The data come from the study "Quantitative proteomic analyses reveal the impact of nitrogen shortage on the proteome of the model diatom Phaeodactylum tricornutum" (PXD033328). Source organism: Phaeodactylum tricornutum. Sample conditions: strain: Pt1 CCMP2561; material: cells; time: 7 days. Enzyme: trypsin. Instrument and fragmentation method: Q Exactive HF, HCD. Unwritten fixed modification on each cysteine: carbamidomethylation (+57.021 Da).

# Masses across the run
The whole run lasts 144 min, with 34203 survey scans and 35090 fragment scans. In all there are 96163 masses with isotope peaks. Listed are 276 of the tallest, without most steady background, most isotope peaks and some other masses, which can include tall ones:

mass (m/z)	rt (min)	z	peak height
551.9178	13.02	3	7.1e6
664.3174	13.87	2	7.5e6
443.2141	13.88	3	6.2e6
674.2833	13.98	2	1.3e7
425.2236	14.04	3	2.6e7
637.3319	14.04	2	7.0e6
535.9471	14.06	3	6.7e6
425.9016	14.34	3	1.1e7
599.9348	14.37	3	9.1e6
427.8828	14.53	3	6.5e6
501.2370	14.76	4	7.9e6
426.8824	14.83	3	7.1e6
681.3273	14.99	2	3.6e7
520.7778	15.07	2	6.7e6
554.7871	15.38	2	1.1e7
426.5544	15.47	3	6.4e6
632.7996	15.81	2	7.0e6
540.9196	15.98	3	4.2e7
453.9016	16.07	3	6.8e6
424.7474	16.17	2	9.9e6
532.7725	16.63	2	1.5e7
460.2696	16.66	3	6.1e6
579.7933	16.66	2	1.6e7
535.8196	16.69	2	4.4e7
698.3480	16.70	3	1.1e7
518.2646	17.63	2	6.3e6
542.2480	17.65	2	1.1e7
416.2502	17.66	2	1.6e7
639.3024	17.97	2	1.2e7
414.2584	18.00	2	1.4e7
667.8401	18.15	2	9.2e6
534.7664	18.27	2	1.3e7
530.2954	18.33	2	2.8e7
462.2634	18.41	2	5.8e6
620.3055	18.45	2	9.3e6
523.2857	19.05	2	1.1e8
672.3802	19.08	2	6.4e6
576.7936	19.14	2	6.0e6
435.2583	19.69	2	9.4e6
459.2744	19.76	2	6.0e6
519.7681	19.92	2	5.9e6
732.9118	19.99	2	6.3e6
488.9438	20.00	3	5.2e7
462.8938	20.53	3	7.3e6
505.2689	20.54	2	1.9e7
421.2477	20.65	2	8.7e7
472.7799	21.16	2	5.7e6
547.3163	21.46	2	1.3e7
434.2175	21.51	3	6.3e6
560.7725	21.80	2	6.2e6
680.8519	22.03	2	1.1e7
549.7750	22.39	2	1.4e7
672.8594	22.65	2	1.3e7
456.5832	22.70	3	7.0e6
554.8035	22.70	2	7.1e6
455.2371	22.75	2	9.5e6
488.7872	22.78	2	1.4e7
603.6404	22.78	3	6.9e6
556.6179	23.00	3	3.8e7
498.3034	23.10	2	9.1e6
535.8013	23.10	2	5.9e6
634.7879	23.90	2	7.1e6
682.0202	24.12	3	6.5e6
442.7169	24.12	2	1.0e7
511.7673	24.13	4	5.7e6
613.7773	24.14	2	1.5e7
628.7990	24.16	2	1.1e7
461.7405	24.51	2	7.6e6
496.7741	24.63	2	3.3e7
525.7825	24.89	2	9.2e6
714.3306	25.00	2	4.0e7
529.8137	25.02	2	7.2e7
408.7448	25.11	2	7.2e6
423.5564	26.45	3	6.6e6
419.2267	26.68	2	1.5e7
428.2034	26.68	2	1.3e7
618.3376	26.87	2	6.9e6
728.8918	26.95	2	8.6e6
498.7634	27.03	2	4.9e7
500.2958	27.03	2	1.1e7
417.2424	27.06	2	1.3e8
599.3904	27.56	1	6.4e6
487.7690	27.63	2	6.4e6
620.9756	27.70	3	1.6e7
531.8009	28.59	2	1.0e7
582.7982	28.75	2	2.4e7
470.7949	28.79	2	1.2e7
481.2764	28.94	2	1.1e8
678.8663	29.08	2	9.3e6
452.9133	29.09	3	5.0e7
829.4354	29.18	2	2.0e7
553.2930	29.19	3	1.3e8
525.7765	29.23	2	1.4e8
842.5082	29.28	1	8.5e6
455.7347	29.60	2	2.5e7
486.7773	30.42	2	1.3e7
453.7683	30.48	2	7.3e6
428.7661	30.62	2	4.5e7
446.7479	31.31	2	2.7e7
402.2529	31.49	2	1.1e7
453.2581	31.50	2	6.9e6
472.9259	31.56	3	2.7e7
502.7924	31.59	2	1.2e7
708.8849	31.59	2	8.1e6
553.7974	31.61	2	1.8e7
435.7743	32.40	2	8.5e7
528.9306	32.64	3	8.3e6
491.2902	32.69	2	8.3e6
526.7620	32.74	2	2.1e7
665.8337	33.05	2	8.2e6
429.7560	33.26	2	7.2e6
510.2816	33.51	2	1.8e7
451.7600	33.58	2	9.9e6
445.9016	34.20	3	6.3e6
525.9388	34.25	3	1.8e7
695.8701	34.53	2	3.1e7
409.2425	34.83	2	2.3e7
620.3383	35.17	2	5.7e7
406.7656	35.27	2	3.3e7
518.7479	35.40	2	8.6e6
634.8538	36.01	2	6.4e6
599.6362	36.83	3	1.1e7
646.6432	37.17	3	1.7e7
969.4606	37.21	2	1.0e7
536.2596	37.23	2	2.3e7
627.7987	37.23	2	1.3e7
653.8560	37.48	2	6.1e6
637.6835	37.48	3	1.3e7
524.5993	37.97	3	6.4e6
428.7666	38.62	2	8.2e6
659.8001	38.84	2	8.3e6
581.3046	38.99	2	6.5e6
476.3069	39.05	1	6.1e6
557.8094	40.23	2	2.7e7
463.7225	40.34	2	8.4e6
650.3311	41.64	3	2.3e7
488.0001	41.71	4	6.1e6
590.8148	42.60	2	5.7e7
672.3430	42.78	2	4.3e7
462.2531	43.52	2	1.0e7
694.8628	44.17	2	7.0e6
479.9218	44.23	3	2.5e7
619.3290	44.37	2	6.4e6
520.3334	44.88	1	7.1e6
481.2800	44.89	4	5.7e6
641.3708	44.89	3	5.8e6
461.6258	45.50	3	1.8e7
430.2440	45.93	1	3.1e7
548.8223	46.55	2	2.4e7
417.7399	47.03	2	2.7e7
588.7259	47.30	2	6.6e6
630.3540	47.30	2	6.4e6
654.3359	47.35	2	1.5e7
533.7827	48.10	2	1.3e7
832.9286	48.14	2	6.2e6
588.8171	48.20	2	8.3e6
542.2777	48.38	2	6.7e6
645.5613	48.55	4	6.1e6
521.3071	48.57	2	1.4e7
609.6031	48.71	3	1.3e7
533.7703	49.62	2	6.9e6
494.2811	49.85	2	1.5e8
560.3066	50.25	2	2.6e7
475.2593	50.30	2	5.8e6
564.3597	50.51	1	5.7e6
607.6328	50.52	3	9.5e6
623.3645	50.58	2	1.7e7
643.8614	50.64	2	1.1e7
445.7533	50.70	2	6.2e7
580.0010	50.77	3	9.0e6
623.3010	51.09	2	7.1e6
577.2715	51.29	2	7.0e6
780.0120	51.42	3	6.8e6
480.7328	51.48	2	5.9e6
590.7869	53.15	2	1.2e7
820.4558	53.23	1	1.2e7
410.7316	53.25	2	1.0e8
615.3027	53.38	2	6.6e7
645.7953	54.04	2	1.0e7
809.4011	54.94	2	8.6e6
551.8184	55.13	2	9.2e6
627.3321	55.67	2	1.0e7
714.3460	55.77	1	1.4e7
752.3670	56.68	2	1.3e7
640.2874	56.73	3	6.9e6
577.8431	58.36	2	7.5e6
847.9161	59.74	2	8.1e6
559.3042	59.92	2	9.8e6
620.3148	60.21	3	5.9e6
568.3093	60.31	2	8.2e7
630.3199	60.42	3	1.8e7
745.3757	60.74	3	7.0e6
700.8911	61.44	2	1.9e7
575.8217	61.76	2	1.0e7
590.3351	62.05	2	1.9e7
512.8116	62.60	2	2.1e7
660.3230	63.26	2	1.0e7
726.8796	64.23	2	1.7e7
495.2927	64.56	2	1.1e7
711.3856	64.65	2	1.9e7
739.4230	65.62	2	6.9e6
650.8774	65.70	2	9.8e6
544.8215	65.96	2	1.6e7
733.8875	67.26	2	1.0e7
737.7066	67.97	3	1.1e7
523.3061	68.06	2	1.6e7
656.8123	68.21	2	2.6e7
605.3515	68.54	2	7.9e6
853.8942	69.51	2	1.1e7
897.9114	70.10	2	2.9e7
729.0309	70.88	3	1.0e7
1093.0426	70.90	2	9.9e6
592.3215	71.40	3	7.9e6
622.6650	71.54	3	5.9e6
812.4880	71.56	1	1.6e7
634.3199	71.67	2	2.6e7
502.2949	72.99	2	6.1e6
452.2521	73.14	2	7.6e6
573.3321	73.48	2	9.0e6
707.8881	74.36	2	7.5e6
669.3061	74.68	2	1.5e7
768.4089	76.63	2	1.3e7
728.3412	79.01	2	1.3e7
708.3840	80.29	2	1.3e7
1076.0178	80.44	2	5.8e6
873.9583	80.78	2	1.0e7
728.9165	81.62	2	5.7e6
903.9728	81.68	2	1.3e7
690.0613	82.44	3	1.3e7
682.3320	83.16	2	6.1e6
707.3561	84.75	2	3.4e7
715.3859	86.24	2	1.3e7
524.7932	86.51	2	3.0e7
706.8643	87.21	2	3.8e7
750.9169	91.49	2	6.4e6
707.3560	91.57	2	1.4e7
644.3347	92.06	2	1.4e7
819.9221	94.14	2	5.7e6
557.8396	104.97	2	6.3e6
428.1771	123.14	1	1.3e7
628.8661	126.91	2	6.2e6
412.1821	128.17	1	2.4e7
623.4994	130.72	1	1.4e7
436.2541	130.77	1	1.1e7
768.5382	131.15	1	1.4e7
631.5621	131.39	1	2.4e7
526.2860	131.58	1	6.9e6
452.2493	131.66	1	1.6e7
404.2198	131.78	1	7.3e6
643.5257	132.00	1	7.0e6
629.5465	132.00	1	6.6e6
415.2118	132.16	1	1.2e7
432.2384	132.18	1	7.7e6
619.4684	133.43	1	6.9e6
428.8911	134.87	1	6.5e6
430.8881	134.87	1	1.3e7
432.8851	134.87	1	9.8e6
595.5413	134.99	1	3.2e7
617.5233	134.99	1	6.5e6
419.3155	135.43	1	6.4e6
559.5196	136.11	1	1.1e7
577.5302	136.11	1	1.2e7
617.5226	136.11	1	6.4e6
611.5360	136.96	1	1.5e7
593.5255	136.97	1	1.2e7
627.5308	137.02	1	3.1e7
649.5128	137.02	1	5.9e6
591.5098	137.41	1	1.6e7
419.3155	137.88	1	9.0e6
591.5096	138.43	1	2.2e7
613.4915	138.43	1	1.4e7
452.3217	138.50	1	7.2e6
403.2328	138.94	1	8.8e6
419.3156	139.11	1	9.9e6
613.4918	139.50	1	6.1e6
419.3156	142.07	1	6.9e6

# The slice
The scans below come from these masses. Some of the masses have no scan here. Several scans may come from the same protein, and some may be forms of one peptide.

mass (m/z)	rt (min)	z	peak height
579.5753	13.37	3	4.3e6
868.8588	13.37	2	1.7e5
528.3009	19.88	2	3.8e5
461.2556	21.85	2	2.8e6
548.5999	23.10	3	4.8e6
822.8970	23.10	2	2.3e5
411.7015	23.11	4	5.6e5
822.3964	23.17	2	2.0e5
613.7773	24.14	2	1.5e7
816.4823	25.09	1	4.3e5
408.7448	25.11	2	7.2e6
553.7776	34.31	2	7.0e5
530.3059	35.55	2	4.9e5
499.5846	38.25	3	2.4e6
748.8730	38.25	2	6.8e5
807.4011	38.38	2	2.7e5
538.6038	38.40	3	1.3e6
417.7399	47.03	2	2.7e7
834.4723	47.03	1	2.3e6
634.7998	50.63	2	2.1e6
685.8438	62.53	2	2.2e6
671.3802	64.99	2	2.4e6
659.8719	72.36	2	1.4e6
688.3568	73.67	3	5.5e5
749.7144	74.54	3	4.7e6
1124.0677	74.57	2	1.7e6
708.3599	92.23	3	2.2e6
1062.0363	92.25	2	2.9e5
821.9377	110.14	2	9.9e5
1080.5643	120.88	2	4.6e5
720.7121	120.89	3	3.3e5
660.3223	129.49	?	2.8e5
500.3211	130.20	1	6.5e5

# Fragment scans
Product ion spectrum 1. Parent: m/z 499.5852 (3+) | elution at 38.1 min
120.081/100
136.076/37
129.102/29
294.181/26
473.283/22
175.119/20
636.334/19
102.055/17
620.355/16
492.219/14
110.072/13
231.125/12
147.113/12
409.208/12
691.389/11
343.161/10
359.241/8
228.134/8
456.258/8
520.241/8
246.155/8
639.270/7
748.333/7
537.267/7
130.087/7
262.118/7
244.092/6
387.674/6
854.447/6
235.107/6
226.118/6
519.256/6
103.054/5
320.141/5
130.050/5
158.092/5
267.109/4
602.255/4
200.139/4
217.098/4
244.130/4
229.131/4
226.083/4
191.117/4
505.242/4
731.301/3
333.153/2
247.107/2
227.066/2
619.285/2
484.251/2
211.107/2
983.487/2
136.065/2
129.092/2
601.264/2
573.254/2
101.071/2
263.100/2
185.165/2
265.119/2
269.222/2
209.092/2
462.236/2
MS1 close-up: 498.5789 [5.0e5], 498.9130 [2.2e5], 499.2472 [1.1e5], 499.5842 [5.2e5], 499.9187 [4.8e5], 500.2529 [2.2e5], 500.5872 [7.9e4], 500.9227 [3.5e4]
Top hit: FDKNNEIVQDFK
Confidence: confident, 99%
Source protein: GLNA, glutamine synthase (GLNA, B7G6Q6)
Fragment matches: 101.07 Imm-Q | 102.06 Imm-E | 120.08 Imm-F | 129.10 y1-H2O | 130.09 y1-NH3 | 147.11 y1 | 235.11 a2 | 263.10 b2 | 294.18 y2 | 343.16 internal VQD | 409.21 y3 | 505.24 b4 | 519.26 y4-H2O | 520.24 y4-NH3 | 537.27 y4 | 602.26 b5-NH3 | 619.29 b5 | 636.33 y5 | 731.30 b6-NH3 | 748.33 b6

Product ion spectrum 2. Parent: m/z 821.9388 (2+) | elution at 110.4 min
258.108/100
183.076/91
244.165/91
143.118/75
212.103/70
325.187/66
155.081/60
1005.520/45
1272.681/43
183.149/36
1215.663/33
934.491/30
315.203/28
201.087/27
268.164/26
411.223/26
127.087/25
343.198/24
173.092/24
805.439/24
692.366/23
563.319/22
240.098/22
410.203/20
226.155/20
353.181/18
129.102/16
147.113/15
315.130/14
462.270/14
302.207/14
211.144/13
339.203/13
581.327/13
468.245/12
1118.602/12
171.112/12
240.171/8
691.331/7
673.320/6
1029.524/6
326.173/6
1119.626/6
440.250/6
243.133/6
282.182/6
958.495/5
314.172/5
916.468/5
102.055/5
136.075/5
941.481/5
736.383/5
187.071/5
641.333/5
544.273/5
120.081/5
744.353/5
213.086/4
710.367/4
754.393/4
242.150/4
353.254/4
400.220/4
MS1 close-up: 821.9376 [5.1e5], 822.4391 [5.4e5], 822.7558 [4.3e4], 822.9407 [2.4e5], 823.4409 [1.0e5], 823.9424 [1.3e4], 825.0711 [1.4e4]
Top hit: EAGIGPLAELETFAPK
Confidence: confident, 99%
Source protein: GLNA, glutamine synthase (GLNA, B7G6Q6)
Fragment matches: 102.06 a1 | 120.08 Imm-F | 127.09 internal GP-CO | 129.10 y1-H2O | 143.12 internal GI-CO | 147.11 y1 | 155.08 internal GP | 171.11 internal GI | 173.09 a2 | 183.08 b2-H2O | 183.15 internal PL-CO | 201.09 b2 | 211.14 internal PL | 226.16 y2-H2O | 240.10 b3-H2O | 242.15 internal AGI | 243.13 internal EL | 244.17 y2 | 258.11 b3 | 268.16 internal IGP | 282.18 internal PLA | 314.17 internal LAE | 315.20 y3 | 325.19 internal GIGP | 339.20 internal GPLA | 353.18 b4-H2O | 410.20 b5-H2O | 411.22 internal PLAE | 462.27 y4 | 563.32 y5 | 692.37 y6 | 805.44 y7 | 916.47 y8-H2O | 934.49 y8 | 1005.52 y9 | 1118.60 y10 | 1215.66 y11 | 1272.68 y12

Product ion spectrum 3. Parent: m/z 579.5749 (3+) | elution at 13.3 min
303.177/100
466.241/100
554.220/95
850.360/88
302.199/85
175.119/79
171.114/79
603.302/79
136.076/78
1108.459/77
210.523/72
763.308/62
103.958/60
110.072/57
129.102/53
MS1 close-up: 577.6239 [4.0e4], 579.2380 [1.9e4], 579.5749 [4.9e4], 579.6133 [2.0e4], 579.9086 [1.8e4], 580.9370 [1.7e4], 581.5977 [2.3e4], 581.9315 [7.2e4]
Top hit: TPTENSPCSCHYAGR
Confidence: fairly confident, 90%
Source protein: peptidylprolyl isomerase (PHATRDRAFT_9400, B7FPT3)
Fragment matches: 110.07 Imm-H | 136.08 Imm-Y | 171.11 a2 | 175.12 y1 | 303.18 y3 | 466.24 y4 | 554.22 y9^2 | 603.30 y5 | 850.36 y7

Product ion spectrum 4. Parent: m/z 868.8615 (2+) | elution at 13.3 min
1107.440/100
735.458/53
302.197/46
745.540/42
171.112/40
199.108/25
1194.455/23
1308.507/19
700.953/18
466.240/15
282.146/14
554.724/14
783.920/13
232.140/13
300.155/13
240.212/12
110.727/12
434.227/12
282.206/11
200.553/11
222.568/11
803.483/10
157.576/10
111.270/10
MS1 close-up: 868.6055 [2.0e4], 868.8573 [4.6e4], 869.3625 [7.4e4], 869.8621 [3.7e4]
Top hit: TPTENSPCSCHYAGR
Confidence: confident, 99%
Source protein: peptidylprolyl isomerase (PHATRDRAFT_9400, B7FPT3)
Fragment matches: 171.11 a2 | 199.11 b2 | 232.14 y2 | 282.15 b3-H2O | 300.16 b3 | 466.24 y4 | 1107.44 y9 | 1308.51 y11

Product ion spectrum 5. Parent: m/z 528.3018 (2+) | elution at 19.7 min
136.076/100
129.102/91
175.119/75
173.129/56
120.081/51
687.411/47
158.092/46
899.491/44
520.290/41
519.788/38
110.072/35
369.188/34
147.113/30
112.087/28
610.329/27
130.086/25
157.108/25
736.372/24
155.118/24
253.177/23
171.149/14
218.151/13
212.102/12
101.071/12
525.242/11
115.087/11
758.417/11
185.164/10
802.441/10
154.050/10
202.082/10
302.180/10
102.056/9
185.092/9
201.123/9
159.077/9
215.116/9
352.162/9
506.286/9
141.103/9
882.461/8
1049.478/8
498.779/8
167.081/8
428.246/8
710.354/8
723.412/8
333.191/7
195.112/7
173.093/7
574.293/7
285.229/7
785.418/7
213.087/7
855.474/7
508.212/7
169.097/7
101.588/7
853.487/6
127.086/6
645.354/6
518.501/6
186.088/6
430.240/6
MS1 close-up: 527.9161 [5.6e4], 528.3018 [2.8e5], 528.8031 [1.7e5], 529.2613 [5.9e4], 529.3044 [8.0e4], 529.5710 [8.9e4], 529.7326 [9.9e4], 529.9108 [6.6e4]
Top hit: RPDLQLTGR
Confidence: confident, 99%
Source protein: GLNA, glutamine synthase (GLNA, B7G6Q6)
Fragment matches: 101.07 Imm-Q | 112.09 Imm-R-NH3 | 157.11 y1-H2O | 158.09 y1-NH3 | 175.12 y1 | 215.12 y2-NH3 | 333.19 y3 | 352.16 b3-NH3 | 369.19 b3 | 519.79 p-NH3^2 | 520.29 p-NH3^2 iso1 | 610.33 b5 | 687.41 y6 | 723.41 b6 | 785.42 y7-NH3 | 802.44 y7 | 882.46 y8-NH3 | 899.49 y8

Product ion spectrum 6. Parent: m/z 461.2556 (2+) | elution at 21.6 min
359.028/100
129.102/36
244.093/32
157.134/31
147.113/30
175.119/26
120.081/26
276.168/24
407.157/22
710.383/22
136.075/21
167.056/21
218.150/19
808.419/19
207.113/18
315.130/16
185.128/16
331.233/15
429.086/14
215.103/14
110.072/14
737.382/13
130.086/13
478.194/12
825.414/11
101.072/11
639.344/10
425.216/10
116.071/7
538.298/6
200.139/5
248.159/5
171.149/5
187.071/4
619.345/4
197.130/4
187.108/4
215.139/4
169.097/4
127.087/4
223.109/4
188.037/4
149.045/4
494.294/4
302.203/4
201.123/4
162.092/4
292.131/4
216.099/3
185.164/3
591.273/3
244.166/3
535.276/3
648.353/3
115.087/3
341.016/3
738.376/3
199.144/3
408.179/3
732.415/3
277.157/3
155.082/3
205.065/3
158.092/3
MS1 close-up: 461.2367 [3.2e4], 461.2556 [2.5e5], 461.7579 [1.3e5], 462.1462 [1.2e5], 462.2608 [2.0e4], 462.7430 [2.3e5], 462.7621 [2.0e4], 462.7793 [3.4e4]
Top hit: IADQYLAK
Confidence: confident, 99%
Source protein: GLNA, glutamine synthase (GLNA, B7G6Q6)
Fragment matches: 101.07 Imm-Q | 129.10 y1-H2O | 130.09 y1-NH3 | 136.08 Imm-Y | 147.11 y1 | 157.13 a2 | 185.13 b2 | 200.14 y2-H2O | 201.12 y2-NH3 | 218.15 y2 | 315.13 internal ADQ | 331.23 y3 | 407.16 internal DQY | 478.19 internal ADQY | 494.29 y4 | 591.27 b5 | 737.38 y6 | 808.42 y7

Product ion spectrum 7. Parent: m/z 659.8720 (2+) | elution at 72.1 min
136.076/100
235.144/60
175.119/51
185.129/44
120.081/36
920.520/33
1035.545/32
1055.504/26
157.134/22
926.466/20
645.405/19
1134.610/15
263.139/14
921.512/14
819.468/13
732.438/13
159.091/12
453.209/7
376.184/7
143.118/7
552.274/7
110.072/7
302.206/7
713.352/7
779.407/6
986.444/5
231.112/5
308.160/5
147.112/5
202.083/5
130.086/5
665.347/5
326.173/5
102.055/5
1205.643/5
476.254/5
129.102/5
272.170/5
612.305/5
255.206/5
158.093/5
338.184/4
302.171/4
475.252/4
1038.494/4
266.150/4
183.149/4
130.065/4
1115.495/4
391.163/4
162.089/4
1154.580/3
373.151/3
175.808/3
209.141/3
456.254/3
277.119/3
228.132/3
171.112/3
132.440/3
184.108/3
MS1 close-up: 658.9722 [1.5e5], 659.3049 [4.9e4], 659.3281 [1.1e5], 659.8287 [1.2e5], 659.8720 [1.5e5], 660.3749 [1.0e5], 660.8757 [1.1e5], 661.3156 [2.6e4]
Top hit: IAVDTSSPIFLR
Confidence: confident, 99%
Source protein: GLNA, glutamine synthase (GLNA, B7G6Q6)
Fragment matches: 120.08 Imm-F | 157.13 a2 | 158.09 y1-NH3 | 175.12 y1 | 185.13 b2 | 645.41 y5 | 732.44 y6 | 819.47 y7 | 920.52 y8 | 1035.55 y9 | 1134.61 y10 | 1205.64 y11

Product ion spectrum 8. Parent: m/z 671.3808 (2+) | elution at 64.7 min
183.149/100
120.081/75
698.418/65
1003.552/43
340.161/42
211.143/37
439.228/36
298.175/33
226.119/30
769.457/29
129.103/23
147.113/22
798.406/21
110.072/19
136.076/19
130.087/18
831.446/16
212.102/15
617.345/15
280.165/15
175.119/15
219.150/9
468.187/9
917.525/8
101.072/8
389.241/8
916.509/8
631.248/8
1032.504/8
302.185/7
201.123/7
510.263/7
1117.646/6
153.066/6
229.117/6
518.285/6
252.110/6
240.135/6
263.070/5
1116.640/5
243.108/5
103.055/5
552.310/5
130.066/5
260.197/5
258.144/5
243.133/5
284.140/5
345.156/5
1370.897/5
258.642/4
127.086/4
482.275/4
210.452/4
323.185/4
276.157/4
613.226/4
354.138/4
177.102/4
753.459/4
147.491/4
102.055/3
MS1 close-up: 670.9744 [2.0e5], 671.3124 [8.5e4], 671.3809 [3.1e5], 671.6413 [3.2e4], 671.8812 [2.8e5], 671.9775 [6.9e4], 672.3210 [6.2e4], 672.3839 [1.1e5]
Top hit: GAPLSFAPNQVIK
Confidence: confident, 99%
Source protein: peptidylprolyl isomerase (PHATRDRAFT_9400, B7FPT3)
Fragment matches: 101.07 a2 | 120.08 Imm-F | 129.10 y1-H2O | 130.09 y1-NH3 | 147.11 y1 | 226.12 b3 | 260.20 y2 | 280.17 internal PLS-H2O | 298.18 internal PLS | 340.16 internal PNQ | 439.23 internal PNQV | 552.31 internal PNQVI | 698.42 y6 | 769.46 y7 | 1003.55 y9 | 1116.64 y10 | 1117.65 y10 iso1

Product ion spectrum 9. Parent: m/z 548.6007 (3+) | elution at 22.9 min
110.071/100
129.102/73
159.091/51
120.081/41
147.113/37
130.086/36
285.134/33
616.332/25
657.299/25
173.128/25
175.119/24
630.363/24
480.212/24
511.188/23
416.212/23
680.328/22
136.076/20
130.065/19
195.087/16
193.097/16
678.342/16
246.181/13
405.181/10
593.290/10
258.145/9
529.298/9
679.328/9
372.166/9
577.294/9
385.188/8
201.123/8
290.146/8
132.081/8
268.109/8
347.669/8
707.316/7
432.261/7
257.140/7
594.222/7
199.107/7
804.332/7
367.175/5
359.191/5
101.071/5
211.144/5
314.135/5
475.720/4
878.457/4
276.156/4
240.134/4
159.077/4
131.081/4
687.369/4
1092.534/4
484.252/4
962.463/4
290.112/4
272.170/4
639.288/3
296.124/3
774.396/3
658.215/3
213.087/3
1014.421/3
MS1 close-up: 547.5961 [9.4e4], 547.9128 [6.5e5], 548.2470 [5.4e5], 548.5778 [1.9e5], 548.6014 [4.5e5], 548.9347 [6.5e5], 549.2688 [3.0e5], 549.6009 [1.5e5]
Top hit: HGGSGDM(+15.99)LKDPTWVK
Confidence: confident, 99%
Source protein: GLNA, glutamine synthase (GLNA, B7G6Q6)
Fragment matches: 110.07 Imm-H | 129.10 y1-H2O | 130.09 y1-NH3 | 147.11 y1 | 159.09 Imm-W | 195.09 b2 | 246.18 y2 | 296.12 internal DPT-H2O | 314.14 internal DPT | 367.18 internal PTW-H2O | 385.19 internal PTW | 432.26 y3 | 484.25 internal PTWV | 511.19 b6 | 630.36 y5 | 658.22 b7 | 1014.42 b10
Probably mixed in: FHSLDGM(+15.99)SASIGM(+15.99)EK [z=3] - 276.16 y2 | 285.13 b2 | 372.17 b3 | 480.21 y4 | 657.30 b6 | 680.33 y6 | 804.33 b7

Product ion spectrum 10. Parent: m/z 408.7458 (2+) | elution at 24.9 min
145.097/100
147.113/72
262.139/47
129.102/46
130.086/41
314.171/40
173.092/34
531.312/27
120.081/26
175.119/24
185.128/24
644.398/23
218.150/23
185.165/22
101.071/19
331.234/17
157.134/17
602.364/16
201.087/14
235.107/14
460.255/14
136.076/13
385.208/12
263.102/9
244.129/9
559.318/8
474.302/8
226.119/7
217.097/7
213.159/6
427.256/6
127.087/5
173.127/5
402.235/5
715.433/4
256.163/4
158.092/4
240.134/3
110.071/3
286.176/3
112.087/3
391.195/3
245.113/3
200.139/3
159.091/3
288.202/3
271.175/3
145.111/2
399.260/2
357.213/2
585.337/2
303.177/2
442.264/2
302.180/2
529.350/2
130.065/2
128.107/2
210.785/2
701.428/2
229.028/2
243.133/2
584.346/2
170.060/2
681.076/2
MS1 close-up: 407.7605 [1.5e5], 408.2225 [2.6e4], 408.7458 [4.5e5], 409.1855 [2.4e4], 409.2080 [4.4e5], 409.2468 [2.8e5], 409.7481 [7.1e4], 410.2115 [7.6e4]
Top hit: TALAEIAK
Confidence: confident, 99%
Source protein: GLNA, glutamine synthase (GLNA, B7G6Q6)
Fragment matches: 129.10 y1-H2O | 130.09 y1-NH3 | 145.10 a2 | 147.11 y1 | 157.13 internal AL-CO | 173.09 b2 | 185.13 internal AL | 200.14 y2-H2O | 201.09 internal AE | 218.15 y2 | 243.13 internal EI | 256.16 internal ALA | 286.18 b3 | 314.17 internal LAE | 331.23 y3 | 357.21 b4 | 385.21 internal ALAE | 427.26 internal LAEI | 442.26 y4-H2O | 531.31 y5 | 644.40 y6 | 715.43 y7

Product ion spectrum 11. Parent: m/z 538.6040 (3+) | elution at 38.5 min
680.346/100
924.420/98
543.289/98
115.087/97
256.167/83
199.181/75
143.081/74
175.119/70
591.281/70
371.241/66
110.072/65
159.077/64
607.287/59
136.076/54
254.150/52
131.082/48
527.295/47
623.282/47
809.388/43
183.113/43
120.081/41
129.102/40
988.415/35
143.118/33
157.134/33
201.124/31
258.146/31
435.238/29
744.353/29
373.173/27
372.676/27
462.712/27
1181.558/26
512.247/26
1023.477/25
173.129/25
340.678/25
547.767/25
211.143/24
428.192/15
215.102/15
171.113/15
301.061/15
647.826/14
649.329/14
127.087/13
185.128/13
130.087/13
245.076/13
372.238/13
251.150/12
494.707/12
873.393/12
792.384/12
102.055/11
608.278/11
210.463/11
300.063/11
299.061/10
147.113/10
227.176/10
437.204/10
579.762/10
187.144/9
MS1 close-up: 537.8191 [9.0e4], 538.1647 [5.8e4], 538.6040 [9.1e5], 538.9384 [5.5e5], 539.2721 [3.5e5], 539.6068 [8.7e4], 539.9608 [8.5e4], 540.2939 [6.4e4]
Top hit: AAIISAVDEHGDLM(+15.99)R
Confidence: confident, 99%
Source protein: GLNA, glutamine synthase (GLNA, B7G6Q6)
Fragment matches: 102.06 Imm-E | 110.07 Imm-H | 115.09 a2 | 143.08 b2 | 175.12 y1 | 256.17 b3 | 258.15 internal SAV | 340.68 y6-CH4SO^2 | 371.24 y3-CH4SO | 372.68 y6^2 | 373.17 internal SAVD | 428.19 y7-H2O^2 | 435.24 y3 | 437.20 y7^2 | 462.71 y8-CH4SO^2 | 494.71 y8^2 | 543.29 y5-CH4SO | 547.77 y10-CH4SO^2 | 579.76 y10^2 | 591.28 y11-CH4SO^2 | 607.29 y5 | 623.28 y11^2 | 680.35 y6-CH4SO | 744.35 y6 | 809.39 y7-CH4SO | 873.39 y7 | 924.42 y8-CH4SO | 988.42 y8 | 1181.56 y11-CH4SO

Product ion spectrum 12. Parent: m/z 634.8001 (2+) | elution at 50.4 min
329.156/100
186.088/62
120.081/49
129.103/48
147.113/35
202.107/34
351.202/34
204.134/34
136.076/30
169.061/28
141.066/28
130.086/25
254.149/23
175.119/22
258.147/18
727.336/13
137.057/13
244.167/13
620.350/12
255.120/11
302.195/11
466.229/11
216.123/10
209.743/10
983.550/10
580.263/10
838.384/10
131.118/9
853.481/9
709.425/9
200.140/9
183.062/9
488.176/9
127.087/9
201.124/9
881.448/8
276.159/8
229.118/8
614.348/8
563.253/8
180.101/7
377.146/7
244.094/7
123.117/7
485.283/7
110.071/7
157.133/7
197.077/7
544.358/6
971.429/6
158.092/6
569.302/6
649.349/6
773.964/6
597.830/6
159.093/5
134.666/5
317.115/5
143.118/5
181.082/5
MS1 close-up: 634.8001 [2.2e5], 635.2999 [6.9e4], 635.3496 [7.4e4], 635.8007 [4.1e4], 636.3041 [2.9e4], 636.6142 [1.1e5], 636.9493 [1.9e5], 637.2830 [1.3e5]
Top hit: ANLDQFNDFGK
Confidence: confident, 99%
Source protein: GLNA, glutamine synthase (GLNA, B7G6Q6)
Fragment matches: 120.08 Imm-F | 129.10 y1-H2O | 130.09 y1-NH3 | 147.11 y1 | 158.09 a2 | 169.06 b2-NH3 | 186.09 b2 | 204.13 y2 | 351.20 y3 | 377.15 internal FND | 466.23 y4 | 727.34 y6

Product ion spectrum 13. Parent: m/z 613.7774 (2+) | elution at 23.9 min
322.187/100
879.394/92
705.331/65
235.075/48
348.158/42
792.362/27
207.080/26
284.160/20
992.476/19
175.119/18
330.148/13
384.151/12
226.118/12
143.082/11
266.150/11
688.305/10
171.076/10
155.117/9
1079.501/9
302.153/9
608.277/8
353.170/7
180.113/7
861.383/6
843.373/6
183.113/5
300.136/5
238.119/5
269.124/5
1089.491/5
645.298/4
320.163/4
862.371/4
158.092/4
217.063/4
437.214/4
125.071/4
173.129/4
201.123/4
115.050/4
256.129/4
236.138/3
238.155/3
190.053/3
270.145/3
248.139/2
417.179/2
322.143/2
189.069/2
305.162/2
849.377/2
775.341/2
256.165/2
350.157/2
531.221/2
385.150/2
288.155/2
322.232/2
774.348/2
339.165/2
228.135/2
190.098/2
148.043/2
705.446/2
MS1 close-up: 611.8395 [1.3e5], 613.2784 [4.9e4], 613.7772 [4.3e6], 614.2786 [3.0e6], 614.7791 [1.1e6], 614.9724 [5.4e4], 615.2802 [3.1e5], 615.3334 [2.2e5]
Top hit: M(+15.99)SISSPGNDFR
Confidence: confident, 99%
Source protein: GLNA, glutamine synthase (GLNA, B7G6Q6)
Fragment matches: 158.09 y1-NH3 | 171.08 b2-CH4SO | 173.13 internal SI-CO | 175.12 y1 | 183.11 internal SI-H2O | 201.12 internal SI | 207.08 a2 | 217.06 b2-H2O | 235.08 b2 | 269.12 internal PGN | 270.15 internal SIS-H2O | 284.16 b3-CH4SO | 288.16 internal SIS | 305.16 y2-NH3 | 320.16 a3 | 322.19 y2 | 330.15 b3-H2O | 348.16 b3 | 353.17 y6^2 | 384.15 internal PGND | 417.18 b4-H2O | 437.21 y3 | 531.22 internal PGNDF | 608.28 y5 | 688.31 y6-NH3 | 705.33 y6 | 774.35 y7-H2O | 775.34 y7-NH3 | 792.36 y7 | 861.38 y8-H2O | 862.37 y8-NH3 | 879.39 y8 | 992.48 y9 | 1079.50 y10

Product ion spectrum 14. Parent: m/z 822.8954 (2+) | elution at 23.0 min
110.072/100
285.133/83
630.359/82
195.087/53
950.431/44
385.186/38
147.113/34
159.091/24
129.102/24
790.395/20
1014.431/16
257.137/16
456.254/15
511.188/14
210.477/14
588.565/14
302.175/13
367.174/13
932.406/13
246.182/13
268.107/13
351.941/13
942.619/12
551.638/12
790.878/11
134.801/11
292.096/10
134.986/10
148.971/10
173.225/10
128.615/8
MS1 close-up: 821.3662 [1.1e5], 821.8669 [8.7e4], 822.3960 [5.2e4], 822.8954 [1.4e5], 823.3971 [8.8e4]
Top hit: HGGSGDM(+15.99)LKDPTWVK isolated at M+1
Confidence: fairly confident, 85%
Source protein: GLNA, glutamine synthase (GLNA, B7G6Q6)
Fragment matches: 110.07 Imm-H | 129.10 y1-H2O | 147.11 y1 | 159.09 Imm-W | 195.09 b2 | 246.18 y2 | 367.17 internal PTW-H2O | 385.19 internal PTW | 511.19 b6 | 630.36 y5 | 790.40 p-CH4SO^2 | 950.43 b10-CH4SO | 1014.43 b10

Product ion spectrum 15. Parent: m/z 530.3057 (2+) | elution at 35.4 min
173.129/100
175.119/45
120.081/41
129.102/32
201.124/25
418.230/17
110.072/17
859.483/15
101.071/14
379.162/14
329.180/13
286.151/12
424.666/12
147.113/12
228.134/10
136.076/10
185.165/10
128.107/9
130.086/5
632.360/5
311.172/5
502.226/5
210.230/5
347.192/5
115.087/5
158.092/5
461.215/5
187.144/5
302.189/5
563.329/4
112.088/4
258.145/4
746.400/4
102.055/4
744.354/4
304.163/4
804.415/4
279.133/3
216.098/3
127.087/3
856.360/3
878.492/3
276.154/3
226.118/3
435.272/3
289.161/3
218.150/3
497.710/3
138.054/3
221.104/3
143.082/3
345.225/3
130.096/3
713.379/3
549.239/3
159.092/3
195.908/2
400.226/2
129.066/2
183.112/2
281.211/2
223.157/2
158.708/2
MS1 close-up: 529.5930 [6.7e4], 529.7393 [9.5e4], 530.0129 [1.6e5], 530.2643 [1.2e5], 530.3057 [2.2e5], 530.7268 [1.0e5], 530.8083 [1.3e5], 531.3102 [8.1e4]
Top hit: TVLNTIAAEK
Confidence: confident, 99%
Source protein: GLNA, glutamine synthase (GLNA, B7G6Q6)
Fragment matches: 102.06 Imm-E | 129.10 y1-H2O | 130.09 y1-NH3 | 147.11 y1 | 173.13 a2 | 183.11 b2-H2O | 201.12 b2 | 258.15 y2-H2O | 276.15 y2 | 329.18 y3-H2O | 347.19 y3 | 418.23 y4 | 632.36 y6 | 746.40 y7 | 859.48 y8

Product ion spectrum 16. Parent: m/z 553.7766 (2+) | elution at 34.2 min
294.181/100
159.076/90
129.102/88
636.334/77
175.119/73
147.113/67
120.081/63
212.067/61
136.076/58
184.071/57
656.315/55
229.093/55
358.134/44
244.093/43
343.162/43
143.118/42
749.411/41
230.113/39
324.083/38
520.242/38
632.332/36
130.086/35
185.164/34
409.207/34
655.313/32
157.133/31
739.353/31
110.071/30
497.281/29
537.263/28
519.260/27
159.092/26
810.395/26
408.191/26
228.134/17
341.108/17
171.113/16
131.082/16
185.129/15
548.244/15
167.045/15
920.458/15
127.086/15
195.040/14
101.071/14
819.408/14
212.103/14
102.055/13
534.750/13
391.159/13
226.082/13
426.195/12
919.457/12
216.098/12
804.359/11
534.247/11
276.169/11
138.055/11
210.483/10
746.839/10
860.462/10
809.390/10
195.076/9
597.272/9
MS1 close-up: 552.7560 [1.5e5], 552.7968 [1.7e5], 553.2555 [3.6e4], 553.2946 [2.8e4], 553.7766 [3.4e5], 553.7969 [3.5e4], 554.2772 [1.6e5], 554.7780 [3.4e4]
Relative to scan 1, the neutral mass is about 390.20 Da lighter. The peaks in common include that scan's y1, y2, y3, y4 and y5. Moved by the same mass: scan 1's b5 to 229.09 (b2 here), b6 to 358.13 (b3 here).
Top hit: NNEIVQDFK
Confidence: confident, 99%
Source protein: GLNA, glutamine synthase (GLNA, B7G6Q6)
Fragment matches: 101.07 Imm-Q | 102.06 Imm-E | 120.08 Imm-F | 129.10 y1-H2O | 130.09 y1-NH3 | 147.11 y1 | 212.07 b2-NH3 | 229.09 b2 | 276.17 y2-H2O | 294.18 y2 | 341.11 b3-NH3 | 343.16 internal VQD | 358.13 b3 | 391.16 internal QDF | 409.21 y3 | 519.26 y4-H2O | 520.24 y4-NH3 | 537.26 y4 | 636.33 y5 | 749.41 y6 | 860.46 y7-H2O

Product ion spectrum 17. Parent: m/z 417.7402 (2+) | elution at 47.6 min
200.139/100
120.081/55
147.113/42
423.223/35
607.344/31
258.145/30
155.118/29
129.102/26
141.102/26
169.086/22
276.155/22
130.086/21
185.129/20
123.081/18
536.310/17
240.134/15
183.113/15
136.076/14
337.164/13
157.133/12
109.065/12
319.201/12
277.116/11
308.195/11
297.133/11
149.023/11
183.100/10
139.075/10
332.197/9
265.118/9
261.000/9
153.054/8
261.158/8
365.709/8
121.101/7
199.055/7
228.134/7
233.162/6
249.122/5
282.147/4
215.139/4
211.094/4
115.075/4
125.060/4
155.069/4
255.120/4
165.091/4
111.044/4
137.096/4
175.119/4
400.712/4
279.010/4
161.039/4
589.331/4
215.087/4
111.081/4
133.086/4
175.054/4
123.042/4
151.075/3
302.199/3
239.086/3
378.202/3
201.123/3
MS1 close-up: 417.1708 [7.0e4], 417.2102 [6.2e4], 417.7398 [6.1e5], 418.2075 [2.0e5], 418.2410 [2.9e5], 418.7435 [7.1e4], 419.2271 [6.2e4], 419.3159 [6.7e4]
Top hit: NIALFEK
Confidence: fairly confident, 95%
Source protein: GLNA, glutamine synthase (GLNA, B7G6Q6)
Fragment matches: 120.08 Imm-F | 129.10 y1-H2O | 130.09 y1-NH3 | 147.11 y1 | 157.13 internal IA-CO | 185.13 internal IA | 200.14 a2 | 228.13 b2 | 233.16 internal LF-CO | 249.12 internal FE-CO | 258.15 y2-H2O | 261.16 internal LF | 276.16 y2 | 277.12 internal FE | 282.15 b3-NH3 | 332.20 internal ALF | 423.22 y3 | 536.31 y4 | 589.33 y5-H2O | 607.34 y5

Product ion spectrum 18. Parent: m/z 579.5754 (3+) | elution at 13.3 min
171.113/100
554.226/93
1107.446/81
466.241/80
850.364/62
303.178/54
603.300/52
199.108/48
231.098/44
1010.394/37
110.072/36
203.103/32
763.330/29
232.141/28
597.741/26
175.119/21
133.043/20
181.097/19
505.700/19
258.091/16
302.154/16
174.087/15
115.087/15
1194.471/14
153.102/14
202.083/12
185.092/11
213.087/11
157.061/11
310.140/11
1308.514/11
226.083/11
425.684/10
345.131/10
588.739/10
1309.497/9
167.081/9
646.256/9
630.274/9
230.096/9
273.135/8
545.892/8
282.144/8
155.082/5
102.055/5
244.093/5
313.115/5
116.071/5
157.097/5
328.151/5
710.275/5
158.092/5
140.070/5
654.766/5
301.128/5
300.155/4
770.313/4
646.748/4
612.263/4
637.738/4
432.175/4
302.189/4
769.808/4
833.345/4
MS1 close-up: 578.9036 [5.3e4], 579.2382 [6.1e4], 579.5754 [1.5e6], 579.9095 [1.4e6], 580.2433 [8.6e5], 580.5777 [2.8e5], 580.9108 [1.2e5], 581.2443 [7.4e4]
The same precursor as scan 3 and at about the same time. Shared peaks include that scan's y1, y3, y4, y5, y7 and y9^2.
Top hit: TPTENSPCSCHYAGR
Confidence: confident, 99%
Source protein: peptidylprolyl isomerase (PHATRDRAFT_9400, B7FPT3)
Fragment matches: 102.06 Imm-E | 110.07 Imm-H | 133.04 Imm-C(cam) | 157.10 internal SP-CO | 158.09 y1-NH3 | 167.08 internal SP-H2O | 171.11 a2 | 174.09 internal NS-CO | 175.12 y1 | 181.10 b2-H2O | 185.09 internal SP | 199.11 b2 | 202.08 internal NS | 203.10 internal TE-CO | 213.09 internal TE-H2O | 226.08 internal EN-H2O | 230.10 internal PC-CO | 231.10 internal TE | 232.14 y2 | 244.09 internal EN | 258.09 internal PC | 273.14 internal HY-CO | 282.14 b3-H2O | 300.16 b3 | 301.13 internal HY | 302.15 y5^2 | 303.18 y3 | 310.14 internal PTE-H2O | 328.15 internal PTE | 425.68 y7^2 | 432.18 internal TENS | 466.24 y4 | 505.70 y8^2 | 545.89 y14^3 | 554.23 y9^2 | 588.74 y10-H2O^2 | 597.74 y10^2 | 603.30 y5 | 612.26 b6-H2O | 630.27 b6 | 646.26 y11-NH3^2 | 654.77 y11^2 | 710.28 y12-H2O^2 | 763.33 y6 | 769.81 y13^2 | 770.31 y13^2 iso1 | 850.36 y7 | 1010.39 y8 | 1107.45 y9 | 1194.47 y10 | 1308.51 y11

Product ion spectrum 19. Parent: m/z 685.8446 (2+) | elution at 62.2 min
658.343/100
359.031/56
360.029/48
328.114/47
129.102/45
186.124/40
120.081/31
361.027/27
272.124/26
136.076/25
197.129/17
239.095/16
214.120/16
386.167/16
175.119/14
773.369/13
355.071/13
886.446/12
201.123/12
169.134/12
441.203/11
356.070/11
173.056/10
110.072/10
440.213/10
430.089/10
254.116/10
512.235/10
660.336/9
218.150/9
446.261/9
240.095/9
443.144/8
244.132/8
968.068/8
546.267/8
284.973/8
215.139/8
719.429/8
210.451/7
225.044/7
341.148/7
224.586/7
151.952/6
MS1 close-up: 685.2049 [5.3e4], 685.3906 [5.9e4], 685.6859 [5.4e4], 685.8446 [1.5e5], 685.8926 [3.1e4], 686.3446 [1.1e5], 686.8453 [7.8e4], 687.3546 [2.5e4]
Top hit: DGVNVLDPDDLAK
Confidence: confident, 99%
Source protein: GLNA, glutamine synthase (GLNA, B7G6Q6)
Fragment matches: 129.10 y1-H2O | 173.06 b2 | 201.12 y2-NH3 | 218.15 y2 | 244.13 a3 | 254.12 b3-H2O | 272.12 b3 | 328.11 internal DPD | 386.17 b4 | 443.14 internal DPDD | 446.26 y4 | 512.24 internal PDDLA | 658.34 y6 | 773.37 y7 | 886.45 y8

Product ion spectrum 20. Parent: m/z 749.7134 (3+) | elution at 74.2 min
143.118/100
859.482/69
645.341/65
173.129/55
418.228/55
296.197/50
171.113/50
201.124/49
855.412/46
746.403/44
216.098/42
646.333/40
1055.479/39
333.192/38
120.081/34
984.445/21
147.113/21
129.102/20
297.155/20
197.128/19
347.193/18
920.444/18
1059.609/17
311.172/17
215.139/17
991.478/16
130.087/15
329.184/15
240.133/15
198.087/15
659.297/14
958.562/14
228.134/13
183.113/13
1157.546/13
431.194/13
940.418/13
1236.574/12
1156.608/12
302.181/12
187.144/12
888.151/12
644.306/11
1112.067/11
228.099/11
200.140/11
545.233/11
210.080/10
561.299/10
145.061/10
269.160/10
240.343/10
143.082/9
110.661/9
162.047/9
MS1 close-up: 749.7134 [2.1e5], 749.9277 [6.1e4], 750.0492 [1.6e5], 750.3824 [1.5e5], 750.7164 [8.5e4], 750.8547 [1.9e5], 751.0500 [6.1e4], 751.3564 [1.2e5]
Compared with scan 15, this peptide measures about 1187.52 Da heavier. Shared peaks include scan 15's y1, y3, y4, y7 and y8.
Top hit: AVGSSQNPSM(+15.99)VNTVLNTIAAEK
Confidence: fairly confident, 90%
Source protein: GLNA, glutamine synthase (GLNA, B7G6Q6)
Fragment matches: 129.10 y1-H2O | 130.09 y1-NH3 | 143.12 a2 | 147.11 y1 | 171.11 b2 | 200.14 a3 | 228.13 b3 | 297.16 b4-H2O | 329.18 y3-H2O | 347.19 y3 | 418.23 y4 | 431.19 internal PSM(+15.99)V | 644.31 b7 | 746.40 y7 | 859.48 y8 | 958.56 y9 | 1059.61 y10 | 1156.61 y11-NH3

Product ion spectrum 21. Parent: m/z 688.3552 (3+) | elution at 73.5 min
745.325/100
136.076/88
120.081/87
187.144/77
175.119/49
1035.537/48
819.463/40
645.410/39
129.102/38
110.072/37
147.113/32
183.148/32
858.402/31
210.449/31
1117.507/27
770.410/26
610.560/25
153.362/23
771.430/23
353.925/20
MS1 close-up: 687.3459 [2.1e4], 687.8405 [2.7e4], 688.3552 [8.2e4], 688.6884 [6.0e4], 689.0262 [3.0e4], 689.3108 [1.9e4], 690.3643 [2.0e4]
Against scan 7, the neutral mass is about 744.31 Da heavier. Shared peaks include that scan's y1, y5, y7 and y9.
Top hit: STHAAGGYIAVDTSSPIFLR
Confidence: fairly confident, 90%
Source protein: GLNA, glutamine synthase (GLNA, B7G6Q6)
Fragment matches: 110.07 Imm-H | 120.08 Imm-F | 136.08 Imm-Y | 175.12 y1 | 645.41 y5 | 745.33 b8 | 819.46 y7 | 858.40 b9 | 1035.54 y9

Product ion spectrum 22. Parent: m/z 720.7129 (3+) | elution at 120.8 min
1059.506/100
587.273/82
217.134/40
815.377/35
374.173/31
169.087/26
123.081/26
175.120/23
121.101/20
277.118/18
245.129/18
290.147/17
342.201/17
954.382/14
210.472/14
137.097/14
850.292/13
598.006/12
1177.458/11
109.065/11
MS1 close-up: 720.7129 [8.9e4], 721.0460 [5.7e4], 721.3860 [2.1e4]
Top hit: LIDLGTFEVIPFEVPAEDR
Confidence: fairly confident, 90%
Source protein: GLNA, glutamine synthase (GLNA, B7G6Q6)
Fragment matches: 175.12 y1 | 217.13 internal PF-CO | 245.13 internal PF | 277.12 internal FE | 290.15 y2 | 342.20 b3 | 587.27 y5 | 815.38 y7 | 1059.51 y9

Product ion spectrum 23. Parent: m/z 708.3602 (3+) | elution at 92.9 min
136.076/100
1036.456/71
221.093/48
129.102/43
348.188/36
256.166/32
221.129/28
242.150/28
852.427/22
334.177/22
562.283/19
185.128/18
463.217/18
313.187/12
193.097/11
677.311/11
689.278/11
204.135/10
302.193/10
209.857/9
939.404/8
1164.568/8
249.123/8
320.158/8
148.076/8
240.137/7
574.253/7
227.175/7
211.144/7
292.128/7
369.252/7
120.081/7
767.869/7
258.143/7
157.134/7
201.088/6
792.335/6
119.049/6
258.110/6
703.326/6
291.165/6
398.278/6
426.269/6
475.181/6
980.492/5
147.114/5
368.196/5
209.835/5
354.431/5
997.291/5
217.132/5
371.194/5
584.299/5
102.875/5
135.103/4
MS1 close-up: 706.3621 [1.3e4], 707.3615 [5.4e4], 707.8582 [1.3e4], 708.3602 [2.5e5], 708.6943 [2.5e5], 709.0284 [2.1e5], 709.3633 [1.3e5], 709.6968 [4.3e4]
Top hit: YGLAALLQEKPFDDVN(+0.98)GSGK
Confidence: confident, 99%
Source protein: GLNA, glutamine synthase (GLNA, B7G6Q6)
Fragment matches: 120.08 Imm-F | 129.10 y1-H2O | 136.08 Imm-Y | 147.11 y1 | 157.13 internal LA-CO | 185.13 internal LA | 193.10 a2 | 204.14 y2 | 221.09 b2 | 227.18 internal LL | 242.15 internal LQ | 256.17 internal LAA | 258.11 internal QE | 258.14 internal EK | 291.17 y3 | 313.19 internal GLAA | 334.18 b3 | 348.19 y4 | 369.25 internal LAAL | 371.19 internal LQE | 426.27 internal ALLQ | 463.22 y5 | 475.18 internal PFDD | 562.28 y6 | 574.25 internal PFDDV | 677.31 y7 | 689.28 internal PFDDVN(+0.98) | 767.87 y14^2 | 792.34 y8 | 939.40 y9 | 980.49 y19^2 | 1036.46 y10 | 1164.57 y11

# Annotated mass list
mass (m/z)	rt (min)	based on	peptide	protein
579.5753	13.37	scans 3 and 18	TPTENSPCSCHYAGR	peptidylprolyl isomerase (B7FPT3)
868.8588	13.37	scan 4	TPTENSPCSCHYAGR	peptidylprolyl isomerase (B7FPT3)
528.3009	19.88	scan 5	RPDLQLTGR	GLNA
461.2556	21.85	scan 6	IADQYLAK	GLNA
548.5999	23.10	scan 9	HGGSGDM(+15.99)LKDPTWVK	GLNA
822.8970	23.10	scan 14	HGGSGDM(+15.99)LKDPTWVK isolated at M+1	GLNA
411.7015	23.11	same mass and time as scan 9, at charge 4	HGGSGDM(+15.99)LKDPTWVK	GLNA
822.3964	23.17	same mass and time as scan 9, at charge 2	HGGSGDM(+15.99)LKDPTWVK	GLNA
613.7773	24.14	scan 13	M(+15.99)SISSPGNDFR	GLNA
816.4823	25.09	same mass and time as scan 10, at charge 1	TALAEIAK	GLNA
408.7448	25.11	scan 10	TALAEIAK	GLNA
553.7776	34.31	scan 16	NNEIVQDFK	GLNA
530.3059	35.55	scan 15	TVLNTIAAEK	GLNA
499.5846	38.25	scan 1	FDKNNEIVQDFK	GLNA
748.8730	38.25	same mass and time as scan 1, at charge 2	FDKNNEIVQDFK	GLNA
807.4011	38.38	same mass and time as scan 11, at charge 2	AAIISAVDEHGDLM(+15.99)R	GLNA
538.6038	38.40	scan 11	AAIISAVDEHGDLM(+15.99)R	GLNA
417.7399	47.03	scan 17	NIALFEK	GLNA
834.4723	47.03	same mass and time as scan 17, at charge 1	NIALFEK	GLNA
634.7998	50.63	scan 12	ANLDQFNDFGK	GLNA
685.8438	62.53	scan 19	DGVNVLDPDDLAK	GLNA
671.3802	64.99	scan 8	GAPLSFAPNQVIK	peptidylprolyl isomerase (B7FPT3)
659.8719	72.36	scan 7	IAVDTSSPIFLR	GLNA
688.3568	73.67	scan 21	STHAAGGYIAVDTSSPIFLR	GLNA
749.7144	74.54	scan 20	AVGSSQNPSM(+15.99)VNTVLNTIAAEK	GLNA
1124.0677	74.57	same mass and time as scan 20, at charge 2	AVGSSQNPSM(+15.99)VNTVLNTIAAEK	GLNA
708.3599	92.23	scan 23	YGLAALLQEKPFDDVN(+0.98)GSGK	GLNA
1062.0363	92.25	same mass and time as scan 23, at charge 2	YGLAALLQEKPFDDVN(+0.98)GSGK	GLNA
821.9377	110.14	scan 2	EAGIGPLAELETFAPK	GLNA
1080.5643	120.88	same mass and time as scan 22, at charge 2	LIDLGTFEVIPFEVPAEDR	GLNA
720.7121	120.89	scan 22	LIDLGTFEVIPFEVPAEDR	GLNA
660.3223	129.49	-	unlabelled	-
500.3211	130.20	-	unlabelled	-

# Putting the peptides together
- Scans 1, 2, 5, 6, 7, 9, 10, 11, 12, 13, 14, 15, 16, 17, 19, 20, 21, 22 and 23: 18 peptides of GLNA, glutamine synthase (GLNA, B7G6Q6). These scans cover residues 26-36, 43-65, 114-125, 146-165, 236-244, 331-350, 360-372, 385-410, 450-468, 485-506, 572-578, 623-638 and 641-648 of its 716 residues.
- Scans 3, 4, 8 and 18: 2 peptides of peptidylprolyl isomerase (PHATRDRAFT_9400, B7FPT3). These scans cover residues 36-50 and 64-76 of its 133 residues.